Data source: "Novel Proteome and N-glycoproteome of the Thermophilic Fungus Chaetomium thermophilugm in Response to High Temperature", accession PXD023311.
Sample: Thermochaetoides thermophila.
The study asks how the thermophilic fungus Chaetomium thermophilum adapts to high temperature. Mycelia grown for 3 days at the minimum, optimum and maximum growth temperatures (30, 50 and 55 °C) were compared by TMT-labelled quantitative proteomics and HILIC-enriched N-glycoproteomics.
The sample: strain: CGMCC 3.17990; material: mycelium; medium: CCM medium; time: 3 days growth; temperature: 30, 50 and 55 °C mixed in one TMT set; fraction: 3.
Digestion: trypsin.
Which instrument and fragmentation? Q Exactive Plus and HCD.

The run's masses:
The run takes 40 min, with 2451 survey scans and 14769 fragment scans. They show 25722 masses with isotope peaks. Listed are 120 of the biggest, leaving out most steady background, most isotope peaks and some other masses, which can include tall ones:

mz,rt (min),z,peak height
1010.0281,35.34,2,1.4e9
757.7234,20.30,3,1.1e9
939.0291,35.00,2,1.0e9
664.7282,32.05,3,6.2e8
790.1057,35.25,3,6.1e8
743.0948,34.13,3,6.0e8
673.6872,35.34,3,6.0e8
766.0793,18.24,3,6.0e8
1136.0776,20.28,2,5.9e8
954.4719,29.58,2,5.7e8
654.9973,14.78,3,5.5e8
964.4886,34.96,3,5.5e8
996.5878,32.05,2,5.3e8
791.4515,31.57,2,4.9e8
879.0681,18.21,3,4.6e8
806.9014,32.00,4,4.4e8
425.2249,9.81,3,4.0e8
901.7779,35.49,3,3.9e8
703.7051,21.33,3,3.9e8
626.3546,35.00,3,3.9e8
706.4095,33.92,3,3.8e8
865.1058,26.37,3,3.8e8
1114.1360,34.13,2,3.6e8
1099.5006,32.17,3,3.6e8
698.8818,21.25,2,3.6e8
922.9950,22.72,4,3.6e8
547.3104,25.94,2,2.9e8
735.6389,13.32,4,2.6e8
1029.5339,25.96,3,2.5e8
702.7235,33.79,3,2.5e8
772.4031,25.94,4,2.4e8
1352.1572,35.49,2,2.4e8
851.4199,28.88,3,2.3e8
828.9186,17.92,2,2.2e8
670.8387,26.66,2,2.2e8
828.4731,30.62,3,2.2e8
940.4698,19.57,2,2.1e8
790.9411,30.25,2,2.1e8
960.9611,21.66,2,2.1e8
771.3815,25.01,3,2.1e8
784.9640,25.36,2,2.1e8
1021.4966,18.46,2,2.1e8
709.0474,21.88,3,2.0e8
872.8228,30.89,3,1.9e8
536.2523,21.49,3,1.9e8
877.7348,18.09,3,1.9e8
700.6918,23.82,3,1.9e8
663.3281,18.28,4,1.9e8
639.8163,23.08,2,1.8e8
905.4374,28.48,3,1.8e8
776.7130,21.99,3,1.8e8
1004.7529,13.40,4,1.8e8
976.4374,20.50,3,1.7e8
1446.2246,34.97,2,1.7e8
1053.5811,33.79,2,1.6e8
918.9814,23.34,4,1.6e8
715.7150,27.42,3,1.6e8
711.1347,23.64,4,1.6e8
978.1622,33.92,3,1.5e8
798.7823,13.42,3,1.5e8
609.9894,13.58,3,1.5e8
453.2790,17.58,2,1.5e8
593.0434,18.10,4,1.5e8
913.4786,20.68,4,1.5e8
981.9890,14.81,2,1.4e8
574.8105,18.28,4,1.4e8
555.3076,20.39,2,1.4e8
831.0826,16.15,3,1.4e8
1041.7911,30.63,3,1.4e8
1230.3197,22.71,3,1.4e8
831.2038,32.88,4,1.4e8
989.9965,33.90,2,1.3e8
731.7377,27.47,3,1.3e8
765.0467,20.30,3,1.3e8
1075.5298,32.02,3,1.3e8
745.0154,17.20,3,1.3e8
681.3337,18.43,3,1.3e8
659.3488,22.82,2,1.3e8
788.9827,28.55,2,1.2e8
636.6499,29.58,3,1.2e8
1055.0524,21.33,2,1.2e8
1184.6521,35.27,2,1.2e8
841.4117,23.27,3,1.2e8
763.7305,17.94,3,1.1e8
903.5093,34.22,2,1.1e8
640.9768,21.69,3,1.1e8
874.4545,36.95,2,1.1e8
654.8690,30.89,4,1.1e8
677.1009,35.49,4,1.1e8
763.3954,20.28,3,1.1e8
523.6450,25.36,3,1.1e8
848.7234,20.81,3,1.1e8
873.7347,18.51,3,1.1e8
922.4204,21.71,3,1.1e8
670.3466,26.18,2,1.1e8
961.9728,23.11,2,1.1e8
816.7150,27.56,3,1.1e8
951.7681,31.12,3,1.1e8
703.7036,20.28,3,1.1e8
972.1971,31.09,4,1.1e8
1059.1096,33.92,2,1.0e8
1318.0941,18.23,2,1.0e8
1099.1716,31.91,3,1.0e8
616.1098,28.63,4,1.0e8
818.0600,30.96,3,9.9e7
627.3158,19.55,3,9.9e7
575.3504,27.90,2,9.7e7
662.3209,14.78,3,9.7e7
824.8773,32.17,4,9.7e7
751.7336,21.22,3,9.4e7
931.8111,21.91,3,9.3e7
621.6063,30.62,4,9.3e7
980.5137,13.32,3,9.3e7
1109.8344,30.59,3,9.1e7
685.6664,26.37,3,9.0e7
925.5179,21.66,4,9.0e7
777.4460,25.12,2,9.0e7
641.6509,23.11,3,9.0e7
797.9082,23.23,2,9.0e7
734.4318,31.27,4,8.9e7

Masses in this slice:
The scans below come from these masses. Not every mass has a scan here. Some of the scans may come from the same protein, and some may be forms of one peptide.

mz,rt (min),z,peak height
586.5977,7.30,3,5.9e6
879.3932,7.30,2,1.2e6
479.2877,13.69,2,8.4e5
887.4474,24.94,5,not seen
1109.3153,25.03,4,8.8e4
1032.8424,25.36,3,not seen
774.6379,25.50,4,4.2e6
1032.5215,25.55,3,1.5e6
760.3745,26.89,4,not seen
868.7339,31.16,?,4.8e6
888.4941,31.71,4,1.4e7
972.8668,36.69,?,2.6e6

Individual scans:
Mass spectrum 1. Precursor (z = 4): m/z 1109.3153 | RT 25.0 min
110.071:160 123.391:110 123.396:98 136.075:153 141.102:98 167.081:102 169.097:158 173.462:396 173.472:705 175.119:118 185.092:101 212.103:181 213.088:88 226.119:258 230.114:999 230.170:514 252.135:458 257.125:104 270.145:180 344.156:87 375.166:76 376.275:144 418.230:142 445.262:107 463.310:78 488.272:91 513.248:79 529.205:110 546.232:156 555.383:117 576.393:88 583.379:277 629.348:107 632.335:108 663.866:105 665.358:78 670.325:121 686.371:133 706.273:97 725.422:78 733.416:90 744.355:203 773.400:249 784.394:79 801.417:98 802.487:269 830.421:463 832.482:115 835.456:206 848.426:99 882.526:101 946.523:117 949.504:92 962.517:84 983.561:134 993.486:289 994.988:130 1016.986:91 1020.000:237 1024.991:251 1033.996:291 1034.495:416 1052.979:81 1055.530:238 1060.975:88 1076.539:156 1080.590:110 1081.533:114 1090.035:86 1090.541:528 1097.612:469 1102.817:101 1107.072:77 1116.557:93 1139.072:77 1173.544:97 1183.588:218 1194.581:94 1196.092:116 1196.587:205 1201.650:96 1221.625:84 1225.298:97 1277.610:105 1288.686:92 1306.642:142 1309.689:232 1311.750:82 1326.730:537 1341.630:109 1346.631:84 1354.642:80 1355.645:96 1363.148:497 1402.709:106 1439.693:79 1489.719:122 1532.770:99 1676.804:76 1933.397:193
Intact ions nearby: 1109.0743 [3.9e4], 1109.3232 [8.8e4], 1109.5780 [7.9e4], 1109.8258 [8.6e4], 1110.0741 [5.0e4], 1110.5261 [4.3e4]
Proposed sequence: (+229.16)-TGGPSGSGPQQQQQQFSHLPNYGNPATLPQK(+229.16)PTTTNPN selected as M+1
Confidence: 95%
Protein: R3H domain-containing protein (CTHT_0052000, G0SDJ4, Chaetomium thermophilum)
Interpreted peaks: 230.114 y2, 1326.730 y10, 1090.541 b19^2, 230.170 tag ion, 1363.148 b24^2, 830.421 b8, 252.135 int PAT-H2O, 1034.495 b18^2 iso1, 1033.996 b18^2, 583.379 int PQK(+229.16), 1024.991 b18-H2O^2, 773.400 b7, 1055.530 b10, 1309.689 y10-NH3, 1183.588 b11, 835.456 y21^3, 1196.587 b21^2 iso1, 744.355 y7, 212.103 y2-H2O, 270.145 int PAT, 110.071 imm H, 546.232 int PNYGN, 136.075 imm Y, 686.371 b6, 1196.092 b21^2, 1081.533 b19-H2O^2, 445.262 b3, 629.348 b5, 663.866 y10^2, 1277.610 b22^2, 882.526 int PQK(+229.16)PTT, 213.088 y2-NH3, 344.156 y3, 1354.642 b24-NH3^2, 1439.693 b13, 1139.072 b20^2, 375.166 int PNY

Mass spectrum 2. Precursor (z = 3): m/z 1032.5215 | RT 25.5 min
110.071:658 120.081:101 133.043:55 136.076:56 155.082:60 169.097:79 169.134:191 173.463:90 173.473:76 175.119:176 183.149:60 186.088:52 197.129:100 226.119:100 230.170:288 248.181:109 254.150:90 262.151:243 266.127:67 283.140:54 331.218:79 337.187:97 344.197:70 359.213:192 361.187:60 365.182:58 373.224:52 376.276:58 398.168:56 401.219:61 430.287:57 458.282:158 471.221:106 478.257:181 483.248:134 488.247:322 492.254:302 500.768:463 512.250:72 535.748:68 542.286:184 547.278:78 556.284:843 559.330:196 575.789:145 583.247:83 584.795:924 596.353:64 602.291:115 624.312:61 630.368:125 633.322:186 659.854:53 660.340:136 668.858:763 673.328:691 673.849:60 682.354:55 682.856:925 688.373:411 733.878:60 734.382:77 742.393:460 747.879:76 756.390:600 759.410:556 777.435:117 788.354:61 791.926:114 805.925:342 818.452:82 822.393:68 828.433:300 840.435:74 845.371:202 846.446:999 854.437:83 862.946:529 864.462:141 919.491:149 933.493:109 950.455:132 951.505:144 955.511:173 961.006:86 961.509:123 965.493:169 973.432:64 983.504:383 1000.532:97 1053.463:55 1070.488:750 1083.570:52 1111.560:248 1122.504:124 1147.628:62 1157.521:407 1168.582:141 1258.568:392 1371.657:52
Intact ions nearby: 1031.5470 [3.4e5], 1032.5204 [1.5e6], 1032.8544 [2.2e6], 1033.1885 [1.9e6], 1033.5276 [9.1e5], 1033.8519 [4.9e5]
Proposed sequence: (+229.16)-EVTEASHQGPVFVNLTSPQGDANPESR
Confidence: 90%
Protein: Phosducin-like protein (CTHT_0014620, G0S1S3, Chaetomium thermophilum)
Interpreted peaks: 846.446 b6, 682.856 b11^2, 584.795 b9^2, 556.284 b8^2, 1070.488 y10, 673.328 y6, 110.071 imm H, 756.390 b12^2, 759.410 b5, 862.946 b14^2, 688.373 b4, 1157.521 y11, 1258.568 y12, 983.504 b7, 805.925 b13^2, 488.247 y4, 492.254 b7^2, 828.433 b6-H2O, 230.170 tag ion, 1111.560 b8, 262.151 y2, 845.371 y8, 559.330 b3, 359.213 b1, 169.134 int PV-CO, 633.322 b10^2, 175.119 y1, 955.511 a7, 965.493 b7-H2O, 458.282 b2, 919.491 b15^2, 575.789 b9-H2O^2, 1168.582 b9, 483.248 b7-H2O^2, 961.509 b16-H2O^2 iso1, 602.291 y5, 471.221 y4-NH3, 120.081 imm F, 197.129 int PV, 226.119 int PQ, 254.150 int GPV, 961.006 b16-H2O^2, 854.437 b14-NH3^2, 583.247 int PQGDAN, 818.452 a6, 331.218 a1, 547.278 b8-H2O^2, 747.879 b12-NH3^2, 344.197 int PVF, 535.748 y10^2, 266.127 int HQ, 973.432 y9, 788.354 y7, 401.219 int GPVF, 624.312 b10-H2O^2, 673.849 b11-H2O^2, 155.082 int GP, 361.187 int FVN, 430.287 a2, 398.168 int PQGD, 1053.463 y10-NH3, 283.140 int QGP, 1371.657 y13, 186.088 int QG, 1083.570 a8

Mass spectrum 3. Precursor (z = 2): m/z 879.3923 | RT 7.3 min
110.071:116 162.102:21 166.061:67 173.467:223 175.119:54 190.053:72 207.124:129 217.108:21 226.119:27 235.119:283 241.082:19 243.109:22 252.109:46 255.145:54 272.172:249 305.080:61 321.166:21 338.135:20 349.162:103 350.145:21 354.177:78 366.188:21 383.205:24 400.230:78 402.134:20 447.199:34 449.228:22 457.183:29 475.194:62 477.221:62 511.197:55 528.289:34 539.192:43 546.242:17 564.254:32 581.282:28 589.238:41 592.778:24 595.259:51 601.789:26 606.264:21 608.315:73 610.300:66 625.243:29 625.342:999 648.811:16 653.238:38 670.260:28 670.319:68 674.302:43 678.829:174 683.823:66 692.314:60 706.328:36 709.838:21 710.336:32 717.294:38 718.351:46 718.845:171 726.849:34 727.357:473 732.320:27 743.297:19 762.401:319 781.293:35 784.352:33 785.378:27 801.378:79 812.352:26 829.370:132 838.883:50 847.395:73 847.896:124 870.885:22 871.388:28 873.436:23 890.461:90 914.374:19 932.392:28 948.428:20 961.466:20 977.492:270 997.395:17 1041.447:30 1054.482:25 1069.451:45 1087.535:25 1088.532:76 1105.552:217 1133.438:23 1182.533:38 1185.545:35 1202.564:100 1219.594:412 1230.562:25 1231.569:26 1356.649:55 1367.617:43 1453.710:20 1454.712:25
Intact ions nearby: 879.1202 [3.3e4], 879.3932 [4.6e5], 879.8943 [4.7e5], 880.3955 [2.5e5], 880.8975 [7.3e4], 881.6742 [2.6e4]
Proposed sequence: (+42.01)-M(+15.99)DPHNQSQHPQQPR
Confidence: 99%
Protein: Core Histone H2A/H2B/H3 domain-containing protein (CTHT_0022520, G0S4E4, Chaetomium thermophilum)
Interpreted peaks: 625.342 y5, 727.357 y12^2, 1219.594 y10, 762.401 y6, 235.119 int PH, 977.492 y8, 272.172 y2, 1105.552 y9, 678.829 y11^2, 718.845 y12-NH3^2, 207.124 int PH-CO, 847.896 parent-CH4SO^2 iso1, 110.071 imm H, 349.162 int PHN, 1202.564 y10-NH3, 890.461 y7, 354.177 int PQQ, 400.230 y3, 1088.532 y9-NH3, 847.395 parent-CH4SO^2, 608.315 y5-NH3, 190.053 b1, 670.319 y11-NH3^2, 610.300 y10^2, 477.221 int PHNQ, 475.194 b4-CH4SO, 305.080 b2, 692.314 int PHNQSQ, 511.197 a4, 1356.649 y11, 255.145 y2-NH3, 175.119 y1, 718.351 y12-H2O^2, 252.109 int HN, 1069.451 b9-CH4SO, 539.192 b4, 589.238 b5-CH4SO, 717.294 b6-CH4SO, 653.238 b5, 781.293 b6, 528.289 y4, 564.254 int PHNQS, 625.243 a5, 932.392 b8-CH4SO, 871.388 parent-NH3^2 iso1, 226.119 int PQ, 601.789 y10-NH3^2, 1454.712 y12 iso1, 1087.535 y9-H2O, 383.205 y3-NH3, 873.436 y7-NH3, 1133.438 b9, 870.885 parent-NH3^2, 243.109 int NQ, 350.145 int DPH, 402.134 b3, 338.135 b3-CH4SO, 1453.710 y12, 241.082 b2-CH4SO

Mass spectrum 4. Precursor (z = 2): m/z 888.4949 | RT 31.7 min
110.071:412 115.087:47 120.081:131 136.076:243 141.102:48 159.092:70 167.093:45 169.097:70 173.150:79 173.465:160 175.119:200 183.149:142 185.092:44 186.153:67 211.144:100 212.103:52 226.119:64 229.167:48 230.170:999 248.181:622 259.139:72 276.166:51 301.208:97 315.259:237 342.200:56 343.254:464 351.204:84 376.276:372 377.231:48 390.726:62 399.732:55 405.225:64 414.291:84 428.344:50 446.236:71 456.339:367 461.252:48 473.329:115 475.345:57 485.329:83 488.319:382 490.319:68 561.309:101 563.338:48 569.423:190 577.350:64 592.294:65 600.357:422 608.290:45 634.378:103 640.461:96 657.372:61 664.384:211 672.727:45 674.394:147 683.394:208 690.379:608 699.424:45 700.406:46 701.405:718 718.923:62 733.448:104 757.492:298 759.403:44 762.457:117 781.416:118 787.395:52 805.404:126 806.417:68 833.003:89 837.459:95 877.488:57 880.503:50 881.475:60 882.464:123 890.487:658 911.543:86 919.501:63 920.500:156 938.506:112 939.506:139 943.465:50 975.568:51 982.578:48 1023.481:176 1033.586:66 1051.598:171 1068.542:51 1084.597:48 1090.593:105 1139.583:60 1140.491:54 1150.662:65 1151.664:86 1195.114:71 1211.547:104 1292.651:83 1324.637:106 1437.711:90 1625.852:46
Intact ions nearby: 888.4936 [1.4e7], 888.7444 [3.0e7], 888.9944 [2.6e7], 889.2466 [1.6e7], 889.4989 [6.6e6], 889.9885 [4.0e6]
Proposed sequence: (+229.16)-IIIANMSNSDLVTR
Confidence: 90%
Protein: Pyrroloquinoline quinone-dependent pyranose dehydrogenase beta-propeller domain-containing protein (CTHT_0064430, G0SEP0, Chaetomium thermophilum)
Interpreted peaks: 230.170 tag ion, 690.379 y6, 343.254 b1, 488.319 y4, 456.339 b2, 315.259 a1, 175.119 y1, 569.423 b3, 640.461 b4, 259.139 y2-NH3, 787.395 y7-NH3, 276.166 y2, 428.344 a2

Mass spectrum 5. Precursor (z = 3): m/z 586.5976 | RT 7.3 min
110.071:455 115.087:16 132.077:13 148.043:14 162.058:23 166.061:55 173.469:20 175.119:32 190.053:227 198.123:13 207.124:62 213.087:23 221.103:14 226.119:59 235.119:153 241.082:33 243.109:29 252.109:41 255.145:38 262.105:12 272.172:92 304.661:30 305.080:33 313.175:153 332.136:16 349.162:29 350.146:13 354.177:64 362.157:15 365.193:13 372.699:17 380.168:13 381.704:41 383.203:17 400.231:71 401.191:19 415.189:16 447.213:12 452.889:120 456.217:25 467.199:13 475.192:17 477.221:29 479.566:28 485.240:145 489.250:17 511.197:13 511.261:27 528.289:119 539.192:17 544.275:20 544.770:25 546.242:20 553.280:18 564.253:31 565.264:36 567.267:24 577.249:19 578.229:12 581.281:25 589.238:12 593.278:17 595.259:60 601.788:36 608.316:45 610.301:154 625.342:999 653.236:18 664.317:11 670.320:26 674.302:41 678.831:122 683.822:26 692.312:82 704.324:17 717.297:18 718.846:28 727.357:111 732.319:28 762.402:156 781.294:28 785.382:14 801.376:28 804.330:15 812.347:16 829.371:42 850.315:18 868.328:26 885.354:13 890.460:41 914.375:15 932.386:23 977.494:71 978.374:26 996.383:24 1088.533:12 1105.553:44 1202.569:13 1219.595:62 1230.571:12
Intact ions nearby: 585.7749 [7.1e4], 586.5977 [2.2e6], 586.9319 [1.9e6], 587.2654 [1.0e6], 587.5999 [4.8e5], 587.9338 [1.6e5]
Same neutral mass as scan 3, in a different charge state and at about the same time. The peaks in common include that scan's y6, y7, y8, y9, y10, y10^2, y11^2 and y12^2.
Proposed sequence: (+42.01)-M(+15.99)DPHNQSQHPQQPR
Confidence: 99%
Protein: Core Histone H2A/H2B/H3 domain-containing protein (CTHT_0022520, G0S4E4, Chaetomium thermophilum)
Interpreted peaks: 625.342 y5, 110.071 imm H, 190.053 b1, 762.402 y6, 610.301 y10^2, 235.119 int PH, 313.175 y5^2, 485.240 y12^3, 678.831 y11^2, 452.889 y11^3, 528.289 y4, 727.357 y12^2, 272.172 y2, 692.312 int PHNQSQ, 977.494 y8, 400.231 y3, 354.177 int PQQ, 1219.595 y10, 207.124 int PH-CO, 226.119 int PQ, 608.316 y5-NH3, 1105.553 y9, 890.460 y7, 252.109 int HN, 381.704 y6^2, 255.145 y2-NH3, 565.264 parent-CH4SO^3, 601.788 y10-NH3^2, 305.080 b2, 241.082 b2-CH4SO, 175.119 y1, 564.253 int PHNQS, 304.661 y5-NH3^2, 243.109 int NQ, 477.221 int PHNQ, 349.162 int PHN, 781.294 b6, 718.846 y12-NH3^2, 511.261 y4-NH3, 670.320 y11-NH3^2, 978.374 b8-H2O, 868.328 b7, 544.770 y9-NH3^2, 996.383 b8, 213.087 int DP, 162.058 a1, 932.386 b8-CH4SO, 544.275 y9-H2O^2, 717.297 b6-CH4SO, 850.315 b7-H2O, 553.280 y9^2, 653.236 b5, 539.192 b4, 475.192 b4-CH4SO, 489.250 y8^2, 383.203 y3-NH3, 804.330 b7-CH4SO, 198.123 int PQ-CO, 467.199 int HNQS, 1202.569 y10-NH3, 511.197 a4, 380.168 int HNQ, 350.146 int DPH, 589.238 b5-CH4SO, 1088.533 y9-NH3

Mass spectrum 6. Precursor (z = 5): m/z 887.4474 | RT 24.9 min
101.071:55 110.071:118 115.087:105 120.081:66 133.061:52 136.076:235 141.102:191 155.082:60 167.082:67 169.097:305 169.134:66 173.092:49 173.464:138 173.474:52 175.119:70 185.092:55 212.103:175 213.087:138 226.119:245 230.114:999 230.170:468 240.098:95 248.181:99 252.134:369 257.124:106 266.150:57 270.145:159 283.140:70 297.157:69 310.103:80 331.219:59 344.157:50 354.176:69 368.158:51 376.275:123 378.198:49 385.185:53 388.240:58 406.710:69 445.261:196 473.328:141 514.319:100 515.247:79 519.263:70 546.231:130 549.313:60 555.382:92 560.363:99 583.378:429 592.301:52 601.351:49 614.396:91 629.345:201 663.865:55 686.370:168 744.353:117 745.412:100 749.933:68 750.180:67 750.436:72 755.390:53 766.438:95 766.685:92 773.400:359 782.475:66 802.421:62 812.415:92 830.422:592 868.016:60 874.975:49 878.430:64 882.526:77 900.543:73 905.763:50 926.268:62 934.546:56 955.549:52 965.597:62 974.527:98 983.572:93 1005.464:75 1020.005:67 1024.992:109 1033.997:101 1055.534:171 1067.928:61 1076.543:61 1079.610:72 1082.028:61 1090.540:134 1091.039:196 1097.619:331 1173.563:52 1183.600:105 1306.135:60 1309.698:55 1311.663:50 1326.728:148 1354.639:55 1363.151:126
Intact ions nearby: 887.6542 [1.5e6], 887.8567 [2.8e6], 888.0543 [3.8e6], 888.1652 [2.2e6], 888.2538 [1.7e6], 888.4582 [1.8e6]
Proposed sequence: (+229.16)-TGGPSGSGPQQQQQQFSHLPNYGNPATLPQK(+229.16)PTTTNPN
Confidence: 90%
Protein: R3H domain-containing protein (CTHT_0052000, G0SDJ4, Chaetomium thermophilum)
Interpreted peaks: 230.114 y2, 830.422 b8, 230.170 tag ion, 583.378 int PQK(+229.16), 252.134 int PAT-H2O, 773.400 b7, 136.076 imm Y, 629.345 b5, 1091.039 b19^2 iso1, 445.261 b3, 212.103 y2-H2O, 1055.534 b10, 686.370 b6, 270.145 int PAT, 1326.728 y10, 213.087 y2-NH3, 1090.540 b19^2, 546.231 int PNYGN, 1363.151 b24^2, 110.071 imm H, 744.353 y7, 1024.992 b18-H2O^2, 1183.600 b11, 1033.997 b18^2, 812.415 b8-H2O, 515.247 int PTTTN, 882.526 int PQK(+229.16)PTT, 283.140 int GPQ, 354.176 int PQQ, 120.081 imm F, 802.421 a8, 1082.028 b19-NH3^2, 1306.135 b23^2, 331.219 b1, 388.240 b2, 663.865 y10^2, 1309.698 y10-NH3, 101.071 imm Q, 1354.639 b24-NH3^2, 755.390 b7-H2O, 385.185 int QQQ, 133.061 y1, 1311.663 b12, 344.157 y3, 601.351 a5

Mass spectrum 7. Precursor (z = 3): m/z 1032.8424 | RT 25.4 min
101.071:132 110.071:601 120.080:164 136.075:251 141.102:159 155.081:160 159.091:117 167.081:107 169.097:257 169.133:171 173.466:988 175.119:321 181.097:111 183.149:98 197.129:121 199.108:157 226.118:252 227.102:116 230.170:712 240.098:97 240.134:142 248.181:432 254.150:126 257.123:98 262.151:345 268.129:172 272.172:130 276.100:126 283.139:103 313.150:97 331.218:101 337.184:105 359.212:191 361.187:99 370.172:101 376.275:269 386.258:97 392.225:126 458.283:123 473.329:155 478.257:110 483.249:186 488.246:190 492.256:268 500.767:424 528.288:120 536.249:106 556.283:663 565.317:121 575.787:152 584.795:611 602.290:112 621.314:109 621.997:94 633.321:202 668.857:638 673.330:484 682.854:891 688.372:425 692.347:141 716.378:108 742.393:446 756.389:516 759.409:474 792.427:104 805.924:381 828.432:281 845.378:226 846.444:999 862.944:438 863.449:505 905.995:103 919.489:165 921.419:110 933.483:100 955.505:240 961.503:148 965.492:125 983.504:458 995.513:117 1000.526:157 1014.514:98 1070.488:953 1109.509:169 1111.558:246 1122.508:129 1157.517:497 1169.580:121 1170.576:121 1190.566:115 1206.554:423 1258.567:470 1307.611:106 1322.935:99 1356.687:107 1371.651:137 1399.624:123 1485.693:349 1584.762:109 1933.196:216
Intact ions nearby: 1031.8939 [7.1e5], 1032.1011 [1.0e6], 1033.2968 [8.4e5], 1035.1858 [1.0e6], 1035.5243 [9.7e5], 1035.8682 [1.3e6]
Proposed sequence: (+229.16)-EVTEASHQGPVFVNLTSPQGDANPESR selected as M+1
Confidence: 99%
Protein: Phosducin-like protein (CTHT_0014620, G0S1S3, Chaetomium thermophilum)
Interpreted peaks: 846.444 b6, 1070.488 y10, 682.854 b11^2, 230.170 tag ion, 556.283 b8^2, 584.795 b9^2, 110.071 imm H, 756.389 b12^2, 863.449 b14^2 iso1, 1157.517 y11, 673.330 y6, 759.409 b5, 1258.567 y12, 983.504 b7, 862.944 b14^2, 688.372 b4, 805.924 b13^2, 1485.693 y14, 262.151 y2, 175.119 y1, 828.432 b6-H2O, 492.256 b7^2, 226.118 int PQ, 1111.558 b8, 955.505 a7, 845.378 y8, 633.321 b10^2, 359.212 b1, 488.246 y4, 483.249 b7-H2O^2, 169.133 int PV-CO, 919.489 b15^2, 120.080 imm F, 155.081 int GP, 199.108 int PE-CO, 575.787 b9-H2O^2, 961.503 b16-NH3^2, 1371.651 y13, 101.071 imm Q, 254.150 int GPV, 965.492 b7-H2O, 458.283 b2, 197.129 int PV, 227.102 int PE, 602.290 y5, 1584.762 y15, 283.139 int QGP, 370.172 int SPQG, 331.218 a1, 361.187 int FVN, 313.150 int SPQ

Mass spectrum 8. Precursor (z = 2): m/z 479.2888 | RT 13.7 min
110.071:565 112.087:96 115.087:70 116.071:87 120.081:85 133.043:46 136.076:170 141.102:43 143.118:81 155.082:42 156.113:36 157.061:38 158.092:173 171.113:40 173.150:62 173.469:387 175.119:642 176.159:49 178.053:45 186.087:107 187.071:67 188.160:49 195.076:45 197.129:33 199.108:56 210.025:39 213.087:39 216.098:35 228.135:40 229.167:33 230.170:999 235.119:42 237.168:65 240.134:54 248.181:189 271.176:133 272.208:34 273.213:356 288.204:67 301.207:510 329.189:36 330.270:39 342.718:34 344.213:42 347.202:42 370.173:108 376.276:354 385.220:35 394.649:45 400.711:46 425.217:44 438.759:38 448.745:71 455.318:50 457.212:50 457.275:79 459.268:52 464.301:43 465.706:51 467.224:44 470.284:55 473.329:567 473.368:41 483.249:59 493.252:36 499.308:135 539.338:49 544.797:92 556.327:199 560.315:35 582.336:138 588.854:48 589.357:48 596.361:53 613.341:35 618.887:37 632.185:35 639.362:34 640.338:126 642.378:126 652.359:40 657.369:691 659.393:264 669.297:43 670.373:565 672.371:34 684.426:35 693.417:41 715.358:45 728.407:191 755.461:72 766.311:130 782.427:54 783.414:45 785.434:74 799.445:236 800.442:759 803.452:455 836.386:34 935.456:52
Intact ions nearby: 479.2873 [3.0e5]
Proposed sequence: (+229.16)-APTGNLR
Confidence: 99%
Protein: Carboxylic ester hydrolase (CTHT_0020750, G0S3E7, Chaetomium thermophilum)
Interpreted peaks: 230.170 tag ion, 657.369 y6, 175.119 y1, 670.373 b5, 301.207 b1, 273.213 a1, 556.327 b4, 158.092 y1-NH3, 499.308 b3, 271.176 y2-NH3, 642.378 a5, 640.338 y6-NH3, 370.173 int PTGN, 112.087 imm R-NH3, 288.204 y2, 470.284 parent-H2O^2, 459.268 y4, 652.359 b5-H2O, 329.189 y6^2, 385.220 y3-NH3, 560.315 y5, 639.362 y6-H2O

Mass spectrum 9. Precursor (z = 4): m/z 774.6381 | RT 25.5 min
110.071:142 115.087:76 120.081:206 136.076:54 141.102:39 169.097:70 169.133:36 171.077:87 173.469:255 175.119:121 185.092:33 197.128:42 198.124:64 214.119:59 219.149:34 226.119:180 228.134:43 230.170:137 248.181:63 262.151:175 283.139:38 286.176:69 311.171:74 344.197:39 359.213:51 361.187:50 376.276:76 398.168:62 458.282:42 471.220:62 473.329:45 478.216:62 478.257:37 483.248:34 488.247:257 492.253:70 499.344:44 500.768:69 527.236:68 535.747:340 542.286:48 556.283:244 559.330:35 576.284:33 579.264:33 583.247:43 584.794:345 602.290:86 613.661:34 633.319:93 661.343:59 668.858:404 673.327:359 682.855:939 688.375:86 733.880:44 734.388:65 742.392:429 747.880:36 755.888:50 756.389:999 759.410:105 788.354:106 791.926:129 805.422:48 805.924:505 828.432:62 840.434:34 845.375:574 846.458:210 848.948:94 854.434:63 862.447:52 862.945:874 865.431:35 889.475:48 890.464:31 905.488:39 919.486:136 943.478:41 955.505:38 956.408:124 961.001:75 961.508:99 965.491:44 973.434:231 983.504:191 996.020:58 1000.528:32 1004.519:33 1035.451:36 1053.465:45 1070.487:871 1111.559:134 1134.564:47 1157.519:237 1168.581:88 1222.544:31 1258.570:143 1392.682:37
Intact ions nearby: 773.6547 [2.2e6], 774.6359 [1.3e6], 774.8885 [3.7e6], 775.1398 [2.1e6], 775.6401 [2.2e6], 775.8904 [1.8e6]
The same neutral mass as scan 2, at another charge and at about the same time. Recurring here: scan 2's y6, y7, y8, y9, y10, y10^2, y11 and y12.
Proposed sequence: (+229.16)-EVTEASHQGPVFVNLTSPQGDANPESR
Confidence: 99%
Protein: Phosducin-like protein (CTHT_0014620, G0S1S3, Chaetomium thermophilum)
Interpreted peaks: 756.389 b12^2, 682.855 b11^2, 862.945 b14^2, 1070.487 y10, 845.375 y8, 805.924 b13^2, 673.327 y6, 584.794 b9^2, 535.747 y10^2, 488.247 y4, 556.283 b8^2, 1157.519 y11, 973.434 y9, 120.081 imm F, 983.504 b7, 226.119 int PQ, 262.151 y2, 1258.570 y12, 110.071 imm H, 230.170 tag ion, 919.486 b15^2, 1111.559 b8, 956.408 y9-NH3, 175.119 y1, 788.354 y7, 759.410 b5, 961.508 b16-H2O^2 iso1, 633.319 b10^2, 1168.581 b9, 688.375 b4, 602.290 y5, 961.001 b16-H2O^2, 492.253 b7^2, 527.236 y10-NH3^2, 198.124 int PQ-CO, 854.434 b14-NH3^2, 828.432 b6-H2O, 478.216 y9-H2O^2, 398.168 int PQGD, 471.220 y4-NH3, 214.119 int VN, 359.213 b1, 361.187 int FVN, 1053.465 y10-NH3, 965.491 b7-H2O, 583.247 int PQGDAN, 228.134 int NL, 458.282 b2, 197.128 int PV, 344.197 int PVF, 283.139 int QGP, 955.505 a7, 169.133 int PV-CO, 747.880 b12-NH3^2, 559.330 b3, 483.248 b7-H2O^2, 1004.519 b17-H2O^2, 576.284 b9-NH3^2, 185.092 int SP, 579.264 y11^2

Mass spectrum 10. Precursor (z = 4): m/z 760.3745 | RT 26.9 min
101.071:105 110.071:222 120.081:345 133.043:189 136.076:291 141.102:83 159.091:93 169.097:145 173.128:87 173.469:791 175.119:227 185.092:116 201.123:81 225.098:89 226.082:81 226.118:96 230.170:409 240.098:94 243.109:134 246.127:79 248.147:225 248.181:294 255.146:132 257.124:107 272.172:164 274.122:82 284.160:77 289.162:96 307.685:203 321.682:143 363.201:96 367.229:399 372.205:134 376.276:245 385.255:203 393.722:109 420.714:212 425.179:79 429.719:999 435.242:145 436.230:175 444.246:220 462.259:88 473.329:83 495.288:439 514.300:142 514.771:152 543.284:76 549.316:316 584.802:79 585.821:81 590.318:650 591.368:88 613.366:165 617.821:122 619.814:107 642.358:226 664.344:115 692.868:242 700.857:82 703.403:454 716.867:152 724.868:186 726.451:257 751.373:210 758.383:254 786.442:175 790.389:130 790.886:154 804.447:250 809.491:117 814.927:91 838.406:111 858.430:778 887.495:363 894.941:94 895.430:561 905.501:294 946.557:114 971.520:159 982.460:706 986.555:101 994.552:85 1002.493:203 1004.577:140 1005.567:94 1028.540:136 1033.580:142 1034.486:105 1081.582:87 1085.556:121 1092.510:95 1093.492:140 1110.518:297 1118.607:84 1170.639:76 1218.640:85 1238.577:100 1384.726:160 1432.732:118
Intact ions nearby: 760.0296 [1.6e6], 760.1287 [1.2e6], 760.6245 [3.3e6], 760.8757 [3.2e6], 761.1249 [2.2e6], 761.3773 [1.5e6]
Proposed sequence: (+229.16)-HQFTDLGGTC(+57.02)LM(+15.99)PN(+0.98)HSHMLVELPR selected as M+2
Confidence: 65%
Alternative assignments: (+229.16)-HQFTDLGGTC(+57.02)LM(+15.99)PNHSHMLVELPR selected as M+3, 25%
The extra dalton could be deamidation or an isotope peak.
Protein: Pyrroloquinoline quinone-dependent pyranose dehydrogenase beta-propeller domain-containing protein (CTHT_0064430, G0SEP0, Chaetomium thermophilum)
Interpreted peaks, taking the likeliest candidate: 429.719 b5^2, 858.430 b5, 495.288 b2, 230.170 tag ion, 367.229 b1, 120.081 imm F, 726.451 y6, 175.119 y1, 642.358 b3, 248.147 b2^2, 110.071 imm H, 420.714 b5-H2O^2, 385.255 y3, 133.043 imm C(cam), 613.366 y5, 272.172 y2, 971.520 b6, 514.771 b7^2, 321.682 b3^2, 514.300 y4, 1028.540 b7, 372.205 b4^2, 255.146 y2-NH3, 1085.556 b8, 101.071 imm Q, 363.201 b4-H2O^2, 1081.582 y9, 1218.640 y10, 994.552 y8, 584.802 b9-H2O^2, 543.284 b8^2

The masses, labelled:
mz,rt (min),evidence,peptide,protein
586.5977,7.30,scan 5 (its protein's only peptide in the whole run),(+42.01)-M(+15.99)DPHNQSQHPQQPR,Core Histone H2A/H2B/H3 domain-containing protein (G0S4E4) (rests on one peptide)
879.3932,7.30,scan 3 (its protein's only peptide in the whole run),(+42.01)-M(+15.99)DPHNQSQHPQQPR,Core Histone H2A/H2B/H3 domain-containing protein (G0S4E4) (rests on one peptide)
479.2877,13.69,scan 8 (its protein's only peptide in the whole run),(+229.16)-APTGNLR,Carboxylic ester hydrolase (G0S3E7) (rests on one peptide)
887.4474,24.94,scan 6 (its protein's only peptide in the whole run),(+229.16)-TGGPSGSGPQQQQQQFSHLPNYGNPATLPQK(+229.16)PTTTNPN,R3H domain-containing protein (G0SDJ4) (rests on one peptide)
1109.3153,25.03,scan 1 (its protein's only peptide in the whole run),(+229.16)-TGGPSGSGPQQQQQQFSHLPNYGNPATLPQK(+229.16)PTTTNPN selected as M+1,R3H domain-containing protein (G0SDJ4) (rests on one peptide)
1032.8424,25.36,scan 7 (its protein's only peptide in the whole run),(+229.16)-EVTEASHQGPVFVNLTSPQGDANPESR selected as M+1,Phosducin-like protein (G0S1S3) (rests on one peptide)
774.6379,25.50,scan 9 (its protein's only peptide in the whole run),(+229.16)-EVTEASHQGPVFVNLTSPQGDANPESR,Phosducin-like protein (G0S1S3) (rests on one peptide)
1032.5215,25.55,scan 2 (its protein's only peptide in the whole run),(+229.16)-EVTEASHQGPVFVNLTSPQGDANPESR,Phosducin-like protein (G0S1S3) (rests on one peptide)
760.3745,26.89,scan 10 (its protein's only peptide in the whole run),(+229.16)-HQFTDLGGTC(+57.02)LM(+15.99)PN(+0.98)HSHMLVELPR selected as M+2 (uncertain),Pyrroloquinoline quinone-dependent pyranose dehydrogenase beta-propeller domain-containing protein (G0SEP0) (rests on one peptide)
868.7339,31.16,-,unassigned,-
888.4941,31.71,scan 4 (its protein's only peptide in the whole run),(+229.16)-IIIANMSNSDLVTR,Pyrroloquinoline quinone-dependent pyranose dehydrogenase beta-propeller domain-containing protein (G0SEP0) (rests on one peptide)
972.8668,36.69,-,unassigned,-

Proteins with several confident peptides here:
- Scans 4 and 10: 2 peptides of Pyrroloquinoline quinone-dependent pyranose dehydrogenase beta-propeller domain-containing protein (CTHT_0064430, G0SEP0, Chaetomium thermophilum). These scans cover residues 75-98 and 138-151 of its 467 residues.